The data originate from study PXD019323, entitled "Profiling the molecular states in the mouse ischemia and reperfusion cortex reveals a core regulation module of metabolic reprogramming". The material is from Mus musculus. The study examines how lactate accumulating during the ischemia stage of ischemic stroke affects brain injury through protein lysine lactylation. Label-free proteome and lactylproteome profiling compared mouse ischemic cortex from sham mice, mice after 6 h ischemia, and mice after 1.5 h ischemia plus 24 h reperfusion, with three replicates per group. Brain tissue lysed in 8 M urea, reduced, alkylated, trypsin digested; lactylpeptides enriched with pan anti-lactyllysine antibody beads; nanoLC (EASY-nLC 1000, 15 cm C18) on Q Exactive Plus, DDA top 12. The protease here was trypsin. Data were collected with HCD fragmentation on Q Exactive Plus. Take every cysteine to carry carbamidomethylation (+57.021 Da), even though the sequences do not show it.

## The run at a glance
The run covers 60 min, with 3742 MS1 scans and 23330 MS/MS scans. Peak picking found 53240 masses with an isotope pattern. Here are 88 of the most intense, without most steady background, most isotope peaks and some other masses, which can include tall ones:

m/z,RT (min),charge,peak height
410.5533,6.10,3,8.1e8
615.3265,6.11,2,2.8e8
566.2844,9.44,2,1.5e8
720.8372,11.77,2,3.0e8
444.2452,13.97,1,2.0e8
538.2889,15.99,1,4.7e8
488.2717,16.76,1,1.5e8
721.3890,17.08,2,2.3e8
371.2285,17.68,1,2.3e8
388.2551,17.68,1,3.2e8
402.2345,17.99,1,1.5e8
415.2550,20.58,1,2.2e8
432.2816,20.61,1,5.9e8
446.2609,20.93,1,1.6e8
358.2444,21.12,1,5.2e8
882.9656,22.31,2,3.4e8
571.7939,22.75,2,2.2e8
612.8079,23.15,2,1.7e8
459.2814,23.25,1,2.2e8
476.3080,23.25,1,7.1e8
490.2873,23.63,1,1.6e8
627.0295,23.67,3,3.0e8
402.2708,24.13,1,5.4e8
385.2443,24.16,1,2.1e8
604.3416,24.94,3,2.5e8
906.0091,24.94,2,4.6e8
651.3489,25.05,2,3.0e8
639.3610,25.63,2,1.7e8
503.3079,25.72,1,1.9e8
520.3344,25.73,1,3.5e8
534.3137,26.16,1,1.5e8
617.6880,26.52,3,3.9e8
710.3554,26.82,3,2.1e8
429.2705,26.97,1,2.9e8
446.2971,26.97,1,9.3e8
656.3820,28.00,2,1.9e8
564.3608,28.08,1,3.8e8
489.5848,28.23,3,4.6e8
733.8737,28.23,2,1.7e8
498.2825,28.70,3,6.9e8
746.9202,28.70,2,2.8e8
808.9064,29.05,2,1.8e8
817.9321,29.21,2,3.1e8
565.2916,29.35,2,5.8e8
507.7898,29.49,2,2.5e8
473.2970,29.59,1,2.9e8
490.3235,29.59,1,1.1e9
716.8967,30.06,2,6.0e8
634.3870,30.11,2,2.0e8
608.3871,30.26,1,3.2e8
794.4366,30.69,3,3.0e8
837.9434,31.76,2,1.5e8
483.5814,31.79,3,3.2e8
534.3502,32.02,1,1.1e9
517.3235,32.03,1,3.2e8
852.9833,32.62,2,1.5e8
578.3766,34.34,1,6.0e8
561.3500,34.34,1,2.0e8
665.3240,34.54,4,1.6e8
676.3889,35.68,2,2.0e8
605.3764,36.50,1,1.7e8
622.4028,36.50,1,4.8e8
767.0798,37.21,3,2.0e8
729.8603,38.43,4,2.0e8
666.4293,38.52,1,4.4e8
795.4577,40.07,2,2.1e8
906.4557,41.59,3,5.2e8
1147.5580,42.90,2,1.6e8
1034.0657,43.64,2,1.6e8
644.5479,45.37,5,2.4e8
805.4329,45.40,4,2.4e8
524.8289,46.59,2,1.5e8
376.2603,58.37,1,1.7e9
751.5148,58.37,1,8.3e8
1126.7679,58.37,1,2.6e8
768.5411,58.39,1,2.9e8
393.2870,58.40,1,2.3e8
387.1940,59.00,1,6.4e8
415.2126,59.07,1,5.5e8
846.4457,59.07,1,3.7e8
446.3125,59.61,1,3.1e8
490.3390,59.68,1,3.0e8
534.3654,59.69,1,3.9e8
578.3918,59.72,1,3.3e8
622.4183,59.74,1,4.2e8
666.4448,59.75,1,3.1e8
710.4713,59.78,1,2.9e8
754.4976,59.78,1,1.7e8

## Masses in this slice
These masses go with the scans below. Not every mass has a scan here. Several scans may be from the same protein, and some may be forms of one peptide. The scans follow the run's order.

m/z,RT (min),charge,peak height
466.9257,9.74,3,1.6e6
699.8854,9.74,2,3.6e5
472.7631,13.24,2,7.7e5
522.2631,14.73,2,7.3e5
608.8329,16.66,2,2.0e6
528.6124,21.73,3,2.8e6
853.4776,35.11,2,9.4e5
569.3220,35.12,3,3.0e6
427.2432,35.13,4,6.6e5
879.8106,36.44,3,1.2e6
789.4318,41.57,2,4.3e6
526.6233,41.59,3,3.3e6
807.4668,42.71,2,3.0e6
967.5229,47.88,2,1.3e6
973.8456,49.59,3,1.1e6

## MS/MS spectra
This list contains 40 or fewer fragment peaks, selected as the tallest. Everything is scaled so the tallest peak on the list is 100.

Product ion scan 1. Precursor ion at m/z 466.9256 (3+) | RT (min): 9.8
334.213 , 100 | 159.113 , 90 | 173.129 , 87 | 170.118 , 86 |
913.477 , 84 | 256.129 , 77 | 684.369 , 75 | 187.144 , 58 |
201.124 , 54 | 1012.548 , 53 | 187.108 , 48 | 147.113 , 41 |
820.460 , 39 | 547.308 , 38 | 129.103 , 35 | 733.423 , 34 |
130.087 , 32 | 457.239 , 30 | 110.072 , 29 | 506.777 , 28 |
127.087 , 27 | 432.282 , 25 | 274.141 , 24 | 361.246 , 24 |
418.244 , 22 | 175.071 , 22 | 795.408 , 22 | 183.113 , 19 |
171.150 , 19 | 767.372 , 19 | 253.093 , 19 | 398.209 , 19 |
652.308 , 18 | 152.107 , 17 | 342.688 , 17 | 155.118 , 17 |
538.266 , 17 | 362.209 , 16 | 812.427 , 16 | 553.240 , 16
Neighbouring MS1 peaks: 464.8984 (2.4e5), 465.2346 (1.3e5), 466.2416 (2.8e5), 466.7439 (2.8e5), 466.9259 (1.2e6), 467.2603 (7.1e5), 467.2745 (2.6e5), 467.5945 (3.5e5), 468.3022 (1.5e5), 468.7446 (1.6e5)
Peaks accounted for: 147.113 (y1 +K); 361.246 (y2 +K[+86.0368]); 432.282 (y3 +A); 547.308 (y4 +D); 684.369 (y5 +H); 342.688 (y5++); 812.427 (y6 +Q); 913.477 (y7 +T); 457.239 (y7++); 1012.548 (y8 +V); 506.777 (y8++); 201.124 (b2 +LS); 129.103 (y1-H2O); 130.087 (y1-NH3); 795.408 (y6-NH3); 398.209 (y6-NH3++); 183.113 (b2-H2O); 173.129 (a2); 159.113 (internal SV-CO); 175.071 (internal SS); 187.108 (internal SV); 253.093 (internal HD); 256.129 (internal SSV-H2O); 274.141 (internal SSV); 538.266 (internal HDAK[+86.0368]); 110.072 (imm H)
Suggested sequence: LSSVVTQHDAK[+86.0368]K [90%]
Protein: Tyrosine--tRNA ligase, cytoplasmic (Yars1, Q91WQ3)

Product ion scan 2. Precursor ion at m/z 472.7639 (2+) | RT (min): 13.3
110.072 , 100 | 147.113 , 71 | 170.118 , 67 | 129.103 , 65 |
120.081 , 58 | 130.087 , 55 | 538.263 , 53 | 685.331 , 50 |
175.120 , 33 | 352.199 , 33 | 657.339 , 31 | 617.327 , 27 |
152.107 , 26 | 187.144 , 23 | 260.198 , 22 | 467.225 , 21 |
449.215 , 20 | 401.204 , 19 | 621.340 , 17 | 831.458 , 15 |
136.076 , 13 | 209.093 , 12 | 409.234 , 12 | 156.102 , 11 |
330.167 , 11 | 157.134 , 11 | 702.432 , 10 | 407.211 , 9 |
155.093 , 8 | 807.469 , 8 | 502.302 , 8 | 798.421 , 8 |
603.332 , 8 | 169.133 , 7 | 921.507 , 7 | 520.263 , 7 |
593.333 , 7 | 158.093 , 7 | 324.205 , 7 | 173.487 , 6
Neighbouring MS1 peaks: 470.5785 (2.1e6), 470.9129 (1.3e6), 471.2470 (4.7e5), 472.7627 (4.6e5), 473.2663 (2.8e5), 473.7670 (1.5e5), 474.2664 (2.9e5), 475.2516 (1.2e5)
Peaks accounted for: 147.113 (y1 +K); 260.198 (y2 +L); 593.333 (y5 +DAF); 807.469 (y6 +K[+86.0368]); 352.199 (b2 +HK[+86.0368]); 467.225 (b3 +D); 538.263 (b4 +A); 685.331 (b5 +F); 798.421 (b6 +L); 129.103 (y1-H2O); 130.087 (y1-NH3); 449.215 (b3-H2O); 324.205 (a2); 657.339 (a5); 330.167 (internal K[+86.0368]D); 401.204 (internal K[+86.0368]DA); 110.072 (imm H); 120.081 (imm F)
Suggested sequence: HK[+86.0368]DAFLK [90%]
Protein: Dihydrolipoyllysine-residue succinyltransferase component of 2-oxoglutarate dehydrogenase complex, mitochondrial (Dlst, Q9D2G2)

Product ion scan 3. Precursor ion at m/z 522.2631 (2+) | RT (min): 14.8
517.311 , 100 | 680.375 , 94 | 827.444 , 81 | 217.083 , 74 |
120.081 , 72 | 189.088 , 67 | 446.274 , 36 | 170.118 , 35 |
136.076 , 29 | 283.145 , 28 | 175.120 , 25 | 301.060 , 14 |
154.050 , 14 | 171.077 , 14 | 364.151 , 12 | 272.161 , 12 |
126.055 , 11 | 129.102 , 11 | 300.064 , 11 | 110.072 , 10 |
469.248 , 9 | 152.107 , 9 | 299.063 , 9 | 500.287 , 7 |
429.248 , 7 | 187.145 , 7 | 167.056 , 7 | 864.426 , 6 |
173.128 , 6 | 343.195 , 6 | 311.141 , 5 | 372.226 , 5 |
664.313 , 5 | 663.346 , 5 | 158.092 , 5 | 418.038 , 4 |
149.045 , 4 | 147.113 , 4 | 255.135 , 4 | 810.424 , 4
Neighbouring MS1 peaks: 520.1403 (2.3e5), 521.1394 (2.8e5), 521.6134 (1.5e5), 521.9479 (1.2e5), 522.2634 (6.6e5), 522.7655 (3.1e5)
Peaks accounted for: 175.120 (y1 +R); 446.274 (y3 +GK[+86.0368]); 517.311 (y4 +A); 680.375 (y5 +Y); 827.444 (y6 +F); 217.083 (b2 +SE); 364.151 (b3 +F); 158.092 (y1-NH3); 372.226 (y2-NH3); 429.248 (y3-NH3); 500.287 (y4-NH3); 663.346 (y5-NH3); 810.424 (y6-NH3); 189.088 (a2); 272.161 (internal GK[+86.0368]); 283.145 (internal FY-CO); 311.141 (internal FY); 120.081 (imm F); 136.076 (imm Y)
Suggested sequence: SEFYAGK[+86.0368]R [90%]
Protein: Serine protease inhibitor A3N (Serpina3n, Q91WP6)

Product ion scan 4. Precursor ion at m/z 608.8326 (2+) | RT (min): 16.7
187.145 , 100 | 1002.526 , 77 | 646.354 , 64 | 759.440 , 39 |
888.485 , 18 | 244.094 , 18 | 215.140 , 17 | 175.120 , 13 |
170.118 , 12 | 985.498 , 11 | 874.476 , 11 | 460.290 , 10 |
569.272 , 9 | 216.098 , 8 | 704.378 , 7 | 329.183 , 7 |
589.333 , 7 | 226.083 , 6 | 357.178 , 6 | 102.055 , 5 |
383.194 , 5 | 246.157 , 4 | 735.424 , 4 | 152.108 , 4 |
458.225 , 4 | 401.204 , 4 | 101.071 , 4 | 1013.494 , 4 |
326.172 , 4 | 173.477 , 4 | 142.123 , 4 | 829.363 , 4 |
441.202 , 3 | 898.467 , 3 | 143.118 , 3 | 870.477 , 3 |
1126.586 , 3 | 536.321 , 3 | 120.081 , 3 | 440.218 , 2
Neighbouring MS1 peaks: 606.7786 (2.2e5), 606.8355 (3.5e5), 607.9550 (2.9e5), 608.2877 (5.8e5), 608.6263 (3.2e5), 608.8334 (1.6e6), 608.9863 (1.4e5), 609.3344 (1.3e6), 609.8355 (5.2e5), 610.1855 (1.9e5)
Peaks accounted for: 175.120 (y1 +R); 246.157 (y2 +A); 460.290 (y3 +K[+86.0368]); 589.333 (y4 +E); 646.354 (y5 +G); 759.440 (y6 +L); 888.485 (y7 +E); 1002.526 (y8 +N); 215.140 (b2 +TI); 329.183 (b3 +N); 458.225 (b4 +E); 870.477 (y7-H2O); 985.498 (y8-NH3); 440.218 (b4-H2O); 441.202 (b4-NH3); 187.145 (a2); 216.098 (internal NE-CO); 226.083 (internal NE-H2O); 244.094 (internal NE); 357.178 (internal INE); 383.194 (internal GEK[+86.0368]-H2O); 401.204 (internal GEK[+86.0368]); 102.055 (imm E)
Suggested sequence: TINELGEK[+86.0368]AR [90%]
Protein: Dihydrolipoyllysine-residue succinyltransferase component of 2-oxoglutarate dehydrogenase complex, mitochondrial (Dlst, Q9D2G2)

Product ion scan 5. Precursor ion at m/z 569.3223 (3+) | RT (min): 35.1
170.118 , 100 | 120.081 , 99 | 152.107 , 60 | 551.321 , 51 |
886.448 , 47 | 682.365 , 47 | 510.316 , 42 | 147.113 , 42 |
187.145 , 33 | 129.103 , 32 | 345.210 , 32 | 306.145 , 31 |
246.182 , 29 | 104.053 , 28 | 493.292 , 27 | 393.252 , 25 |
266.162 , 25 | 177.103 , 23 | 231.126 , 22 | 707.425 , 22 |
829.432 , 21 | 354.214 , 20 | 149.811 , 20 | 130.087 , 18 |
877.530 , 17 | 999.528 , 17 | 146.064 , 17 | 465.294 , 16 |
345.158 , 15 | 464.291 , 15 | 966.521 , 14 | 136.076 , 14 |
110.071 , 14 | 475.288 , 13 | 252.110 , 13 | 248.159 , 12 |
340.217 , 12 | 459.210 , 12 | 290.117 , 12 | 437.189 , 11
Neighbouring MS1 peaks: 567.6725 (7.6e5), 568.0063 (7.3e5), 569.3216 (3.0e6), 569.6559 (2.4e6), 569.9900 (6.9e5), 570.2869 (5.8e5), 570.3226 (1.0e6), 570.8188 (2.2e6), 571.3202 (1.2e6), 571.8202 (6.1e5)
Peaks accounted for: 147.113 (y1 +K); 246.182 (y2 +V); 393.252 (y3 +F); 464.291 (y4 +A); 551.321 (y5 +S); 682.365 (y6 +M); 829.432 (y7 +F); 886.448 (y8 +G); 999.528 (y9 +L); 266.162 (b2 +KH); 493.292 (b4 +NL); 707.425 (b5 +K[+86.0368]); 354.214 (b5++); 877.530 (b7 +LG); 129.103 (y1-H2O); 130.087 (y1-NH3); 345.210 (b5-H2O++); 465.294 (a4); 252.110 (internal HN); 290.117 (internal MSA); 306.145 (internal SAF); 437.189 (internal FMSA); 104.053 (imm M); 110.071 (imm H); 120.081 (imm F)
Suggested sequence: KHNLK[+86.0368]LGFMSAFVK [90%]
Protein: Dihydrolipoyllysine-residue succinyltransferase component of 2-oxoglutarate dehydrogenase complex, mitochondrial (Dlst, Q9D2G2)

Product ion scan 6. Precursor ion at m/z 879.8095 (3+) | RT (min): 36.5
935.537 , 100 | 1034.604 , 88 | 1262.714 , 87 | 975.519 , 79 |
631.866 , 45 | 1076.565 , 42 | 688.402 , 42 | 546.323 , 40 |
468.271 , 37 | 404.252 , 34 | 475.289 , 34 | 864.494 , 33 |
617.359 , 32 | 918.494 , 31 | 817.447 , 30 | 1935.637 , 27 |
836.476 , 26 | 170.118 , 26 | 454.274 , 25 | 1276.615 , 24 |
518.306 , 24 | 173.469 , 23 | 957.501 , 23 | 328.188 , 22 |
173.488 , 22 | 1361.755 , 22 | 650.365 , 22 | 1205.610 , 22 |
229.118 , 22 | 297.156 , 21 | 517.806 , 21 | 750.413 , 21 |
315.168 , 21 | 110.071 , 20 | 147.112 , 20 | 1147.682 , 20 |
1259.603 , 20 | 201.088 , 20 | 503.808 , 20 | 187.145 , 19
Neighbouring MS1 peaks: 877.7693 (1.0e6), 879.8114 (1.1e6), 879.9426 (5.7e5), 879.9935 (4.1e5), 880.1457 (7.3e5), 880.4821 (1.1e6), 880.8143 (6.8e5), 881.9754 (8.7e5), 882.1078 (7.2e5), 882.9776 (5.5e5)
Peaks accounted for: 147.112 (y1 +K); 404.252 (y4 +TGV); 475.289 (y5 +A); 546.323 (y6 +A); 617.359 (y7 +A); 688.402 (y8 +A); 817.447 (y9 +E); 918.494 (y10 +T); 975.519 (y11 +G); 1076.565 (y12 +T); 1205.610 (y13 +E); 315.168 (b3 +VSQ); 650.365 (b6 +VVH); 864.494 (b7 +K[+86.0368]); 935.537 (b8 +A); 468.271 (b8++); 1034.604 (b9 +V); 517.806 (b9++); 1147.682 (b10 +L); 1262.714 (b11 +D); 631.866 (b11++); 957.501 (y11-H2O); 1259.603 (y14-NH3); 297.156 (b3-H2O); 201.088 (internal AE); 229.118 (internal LD); 328.188 (internal VLD); 110.071 (imm H); 518.306 (b9++ 13C)
Suggested sequence: VSQVVHK[+86.0368]AVLDVAETGTEAAAATGVK [90%]
Protein: Serine protease inhibitor A3N (Serpina3n, Q91WP6)

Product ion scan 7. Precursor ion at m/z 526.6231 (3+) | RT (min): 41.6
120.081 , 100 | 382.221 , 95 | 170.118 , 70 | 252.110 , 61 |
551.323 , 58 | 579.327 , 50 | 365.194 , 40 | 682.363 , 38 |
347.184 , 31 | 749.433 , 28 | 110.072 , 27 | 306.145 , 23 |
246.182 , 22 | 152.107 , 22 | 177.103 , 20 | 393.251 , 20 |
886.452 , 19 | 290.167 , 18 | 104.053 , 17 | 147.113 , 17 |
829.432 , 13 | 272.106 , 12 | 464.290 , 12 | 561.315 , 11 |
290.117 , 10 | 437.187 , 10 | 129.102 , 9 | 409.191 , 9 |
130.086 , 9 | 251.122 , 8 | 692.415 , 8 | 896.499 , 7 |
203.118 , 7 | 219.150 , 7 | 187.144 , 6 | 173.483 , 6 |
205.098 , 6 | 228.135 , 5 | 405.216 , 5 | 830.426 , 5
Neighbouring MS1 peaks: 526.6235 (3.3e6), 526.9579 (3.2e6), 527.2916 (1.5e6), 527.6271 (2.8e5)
Compared with scan 5, the neutral mass is about 128.10 Da lighter. The peaks in common include scan 5's y1, y2, y3, y4, y5, y6, y7 and y8. Moved by the same mass, divided by the ion's charge: that scan's b4 to 365.194 (b3 here), b5 to 579.327 (b4 here), b5++ to 290.167 (b4++ here), b7 to 749.433 (b6 here).
Peaks accounted for: 147.113 (y1 +K); 246.182 (y2 +V); 393.251 (y3 +F); 464.290 (y4 +A); 551.323 (y5 +S); 682.363 (y6 +M); 829.432 (y7 +F); 886.452 (y8 +G); 252.110 (b2 +HN); 365.194 (b3 +L); 579.327 (b4 +K[+86.0368]); 290.167 (b4++); 692.415 (b5 +L); 749.433 (b6 +G); 896.499 (b7 +F); 129.102 (y1-H2O); 130.086 (y1-NH3); 347.184 (b3-H2O); 561.315 (b4-H2O); 177.103 (internal GF-CO); 205.098 (internal GF); 228.135 (internal NL); 272.106 (internal MSA-H2O); 290.117 (internal MSA); 306.145 (internal SAF); 405.216 (internal SAFV); 437.187 (internal FMSA); 104.053 (imm M); 110.072 (imm H); 120.081 (imm F)
Suggested sequence: HNLK[+86.0368]LGFMSAFVK [90%]
Protein: Dihydrolipoyllysine-residue succinyltransferase component of 2-oxoglutarate dehydrogenase complex, mitochondrial (Dlst, Q9D2G2)

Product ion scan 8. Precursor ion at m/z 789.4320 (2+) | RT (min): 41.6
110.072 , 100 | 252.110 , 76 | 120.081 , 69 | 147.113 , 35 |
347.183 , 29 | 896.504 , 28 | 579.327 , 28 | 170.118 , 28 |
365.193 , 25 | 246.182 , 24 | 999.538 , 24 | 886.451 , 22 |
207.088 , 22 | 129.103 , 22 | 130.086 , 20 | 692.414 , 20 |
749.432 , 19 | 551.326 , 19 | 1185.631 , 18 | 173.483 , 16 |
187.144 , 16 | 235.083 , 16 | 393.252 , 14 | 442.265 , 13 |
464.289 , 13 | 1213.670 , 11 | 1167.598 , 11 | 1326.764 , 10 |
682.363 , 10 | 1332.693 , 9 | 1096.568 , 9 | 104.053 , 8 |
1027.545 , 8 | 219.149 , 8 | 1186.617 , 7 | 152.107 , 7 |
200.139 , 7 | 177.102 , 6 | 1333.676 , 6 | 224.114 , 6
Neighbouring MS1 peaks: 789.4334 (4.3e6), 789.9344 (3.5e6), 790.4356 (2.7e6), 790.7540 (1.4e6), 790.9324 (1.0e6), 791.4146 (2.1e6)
The same neutral mass as scan 7, at another charge and at about the same time. The peaks in common include scan 7's b7, y1, y2, y3, y4, y5, y6 and y8.
Peaks accounted for: 147.113 (y1 +K); 246.182 (y2 +V); 393.252 (y3 +F); 464.289 (y4 +A); 551.326 (y5 +S); 682.363 (y6 +M); 886.451 (y8 +GF); 999.538 (y9 +L); 1213.670 (y10 +K[+86.0368]); 1326.764 (y11 +L); 252.110 (b2 +HN); 365.193 (b3 +L); 579.327 (b4 +K[+86.0368]); 692.414 (b5 +L); 749.432 (b6 +G); 896.504 (b7 +F); 1027.545 (b8 +M); 1332.693 (b11 +SAF); 129.103 (y1-H2O); 130.086 (y1-NH3); 235.083 (b2-NH3); 347.183 (b3-H2O); 1096.568 (b9-H2O); 1167.598 (b10-H2O); 224.114 (a2); 442.265 (internal NLK[+86.0368]); 104.053 (imm M); 110.072 (imm H); 120.081 (imm F)
Suggested sequence: HNLK[+86.0368]LGFMSAFVK [90%]
Protein: Dihydrolipoyllysine-residue succinyltransferase component of 2-oxoglutarate dehydrogenase complex, mitochondrial (Dlst, Q9D2G2)

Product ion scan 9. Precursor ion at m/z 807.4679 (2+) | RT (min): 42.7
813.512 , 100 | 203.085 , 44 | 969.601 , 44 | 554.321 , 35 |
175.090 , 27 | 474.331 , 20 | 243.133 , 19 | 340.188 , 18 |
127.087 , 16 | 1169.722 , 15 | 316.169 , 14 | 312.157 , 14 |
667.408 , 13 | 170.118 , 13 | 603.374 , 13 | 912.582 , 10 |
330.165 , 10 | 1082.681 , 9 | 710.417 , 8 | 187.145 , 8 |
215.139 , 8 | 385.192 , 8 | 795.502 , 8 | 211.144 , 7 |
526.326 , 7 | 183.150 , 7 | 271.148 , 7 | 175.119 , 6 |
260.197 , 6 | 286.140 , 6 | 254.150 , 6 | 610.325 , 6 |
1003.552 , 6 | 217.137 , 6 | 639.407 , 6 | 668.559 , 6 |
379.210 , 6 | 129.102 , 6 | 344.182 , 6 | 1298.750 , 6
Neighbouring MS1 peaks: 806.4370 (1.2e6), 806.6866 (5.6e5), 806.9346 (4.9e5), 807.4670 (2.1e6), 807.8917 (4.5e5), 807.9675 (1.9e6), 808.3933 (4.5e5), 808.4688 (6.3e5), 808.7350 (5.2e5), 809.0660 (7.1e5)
Peaks accounted for: 260.197 (y2 +LK); 474.331 (y3 +K[+86.0368]); 603.374 (y4 +E); 813.512 (y6 +PL); 912.582 (y7 +V); 969.601 (y8 +G); 1082.681 (y9 +I); 1169.722 (y10 +S); 1298.750 (y11 +E); 203.085 (b2 +AM); 316.169 (b3 +L); 129.102 (y1-H2O); 795.502 (y6-H2O); 175.090 (a2); 183.150 (internal PL-CO); 211.144 (internal PL); 215.139 (internal LE-CO); 243.133 (internal LE); 254.150 (internal GVP); 312.157 (internal LES-H2O); 330.165 (internal LES); 340.188 (internal PLE); 344.182 (internal EK[+86.0368]); 554.321 (internal PLEK[+86.0368]); 667.408 (internal PLEK[+86.0368]L)
Suggested sequence: AMLESIGVPLEK[+86.0368]LK [90%]
Protein: Tyrosine--tRNA ligase, cytoplasmic (Yars1, Q91WQ3)

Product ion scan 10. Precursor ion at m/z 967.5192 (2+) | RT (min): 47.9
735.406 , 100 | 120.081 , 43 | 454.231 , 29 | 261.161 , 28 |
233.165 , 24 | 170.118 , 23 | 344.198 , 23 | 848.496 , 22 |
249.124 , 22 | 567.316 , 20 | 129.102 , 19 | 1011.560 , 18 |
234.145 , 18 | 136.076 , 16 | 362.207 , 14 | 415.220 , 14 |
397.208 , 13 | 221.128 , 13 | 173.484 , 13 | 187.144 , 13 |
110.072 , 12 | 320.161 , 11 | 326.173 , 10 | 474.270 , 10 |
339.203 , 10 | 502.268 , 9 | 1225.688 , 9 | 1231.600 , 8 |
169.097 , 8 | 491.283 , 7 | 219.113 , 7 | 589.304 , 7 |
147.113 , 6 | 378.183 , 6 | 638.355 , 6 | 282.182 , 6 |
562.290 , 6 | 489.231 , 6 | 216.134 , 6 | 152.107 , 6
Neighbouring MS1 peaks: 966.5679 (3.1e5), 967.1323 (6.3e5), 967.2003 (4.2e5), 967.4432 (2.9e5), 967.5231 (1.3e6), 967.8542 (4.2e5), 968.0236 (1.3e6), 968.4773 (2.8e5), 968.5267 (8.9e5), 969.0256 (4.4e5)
Peaks accounted for: 147.113 (y1 +K); 234.145 (y2 +S); 397.208 (y3 +Y); 454.231 (y4 +G); 567.316 (y5 +L); 638.355 (y6 +A); 735.406 (y7 +P); 848.496 (y8 +L); 1011.560 (y9 +Y); 1225.688 (y10 +K[+86.0368]); 261.161 (b2 +IF); 362.207 (b3 +T); 129.102 (y1-H2O); 216.134 (y2-H2O); 344.198 (b3-H2O); 233.165 (a2); 169.097 (internal PA); 219.113 (internal FA); 221.128 (internal FT-CO); 249.124 (internal FT); 282.182 (internal LPA); 320.161 (internal TFA); 339.203 (internal PALG); 415.220 (internal AEK[+86.0368]); 502.268 (internal PALGY); 562.290 (internal FAEK[+86.0368]); 589.304 (internal PALGYS); 120.081 (imm F); 136.076 (imm Y)
Suggested sequence: IFTFAEK[+86.0368]YLPALGYSK [90%]
Protein: Tyrosine--tRNA ligase, cytoplasmic (Yars1, Q91WQ3)

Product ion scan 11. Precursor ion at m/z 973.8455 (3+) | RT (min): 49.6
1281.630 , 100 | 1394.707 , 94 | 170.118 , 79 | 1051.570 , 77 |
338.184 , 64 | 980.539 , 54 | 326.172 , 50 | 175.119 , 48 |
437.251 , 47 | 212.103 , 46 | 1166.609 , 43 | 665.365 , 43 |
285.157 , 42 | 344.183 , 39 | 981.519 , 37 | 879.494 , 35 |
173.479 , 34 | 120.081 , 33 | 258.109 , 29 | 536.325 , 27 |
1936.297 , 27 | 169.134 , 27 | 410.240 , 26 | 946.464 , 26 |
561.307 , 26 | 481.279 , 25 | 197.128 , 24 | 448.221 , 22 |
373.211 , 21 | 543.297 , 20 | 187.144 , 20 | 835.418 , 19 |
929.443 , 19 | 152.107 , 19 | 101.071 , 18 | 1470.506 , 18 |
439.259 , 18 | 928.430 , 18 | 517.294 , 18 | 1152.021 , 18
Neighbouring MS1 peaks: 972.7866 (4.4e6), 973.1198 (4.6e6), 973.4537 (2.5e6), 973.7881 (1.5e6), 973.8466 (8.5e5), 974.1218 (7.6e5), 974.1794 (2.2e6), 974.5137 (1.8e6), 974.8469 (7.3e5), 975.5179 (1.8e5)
Peaks accounted for: 175.119 (y1 +R); 338.184 (y2 +Y); 437.251 (y3 +V); 536.325 (y4 +V); 665.365 (y5 +E); 879.494 (y6 +K[+86.0368]); 980.539 (y7 +T); 1051.570 (y8 +A); 1166.609 (y9 +D); 1281.630 (y10 +D); 1394.707 (y11 +I); 448.221 (b5); 561.307 (b6 +L); 946.464 (b9 +QEQ); 517.294 (y8-H2O++); 212.103 (b3-H2O); 543.297 (b6-H2O); 929.443 (b9-NH3); 169.134 (internal PV-CO); 197.128 (internal PV); 258.109 (internal QE); 285.157 (internal VNA); 326.172 (internal K[+86.0368]E-H2O); 344.183 (internal K[+86.0368]E); 410.240 (internal PVVN); 481.279 (internal PVVNA); 101.071 (imm Q); 120.081 (imm F)
Suggested sequence: ASAFALQEQPVVNAVIDDATK[+86.0368]EVVYR [90%]
Protein: Dihydrolipoyllysine-residue succinyltransferase component of 2-oxoglutarate dehydrogenase complex, mitochondrial (Dlst, Q9D2G2)

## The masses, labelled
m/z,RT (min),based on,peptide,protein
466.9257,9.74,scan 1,LSSVVTQHDAK[+86.0368]K,Yars1
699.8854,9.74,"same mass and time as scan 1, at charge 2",LSSVVTQHDAK[+86.0368]K,Yars1
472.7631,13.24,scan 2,HK[+86.0368]DAFLK,Dlst
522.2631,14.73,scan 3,SEFYAGK[+86.0368]R,Serpina3n
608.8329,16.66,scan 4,TINELGEK[+86.0368]AR,Dlst
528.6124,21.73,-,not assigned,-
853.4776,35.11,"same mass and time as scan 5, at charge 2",KHNLK[+86.0368]LGFMSAFVK,Dlst
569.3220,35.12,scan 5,KHNLK[+86.0368]LGFMSAFVK,Dlst
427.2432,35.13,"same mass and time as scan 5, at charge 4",KHNLK[+86.0368]LGFMSAFVK,Dlst
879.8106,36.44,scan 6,VSQVVHK[+86.0368]AVLDVAETGTEAAAATGVK,Serpina3n
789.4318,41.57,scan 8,HNLK[+86.0368]LGFMSAFVK,Dlst
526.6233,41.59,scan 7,HNLK[+86.0368]LGFMSAFVK,Dlst
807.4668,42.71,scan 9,AMLESIGVPLEK[+86.0368]LK,Yars1
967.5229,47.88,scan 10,IFTFAEK[+86.0368]YLPALGYSK,Yars1
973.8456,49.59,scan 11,ASAFALQEQPVVNAVIDDATK[+86.0368]EVVYR,Dlst

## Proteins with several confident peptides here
- Scans 1, 9 and 10: 3 peptides of Tyrosine--tRNA ligase, cytoplasmic (Yars1, Q91WQ3). These scans cover residues 103-116, 136-147 and 191-206 of its 528 residues.
- Scans 2, 4, 5, 7, 8 and 11: 5 peptides of Dihydrolipoyllysine-residue succinyltransferase component of 2-oxoglutarate dehydrogenase complex, mitochondrial (Dlst, Q9D2G2). These scans cover residues 267-313 and 347-356 of its 454 residues.
- Scans 3 and 6: 2 peptides of Serine protease inhibitor A3N (Serpina3n, Q91WP6). These scans cover residues 227-234 and 352-377 of its 418 residues.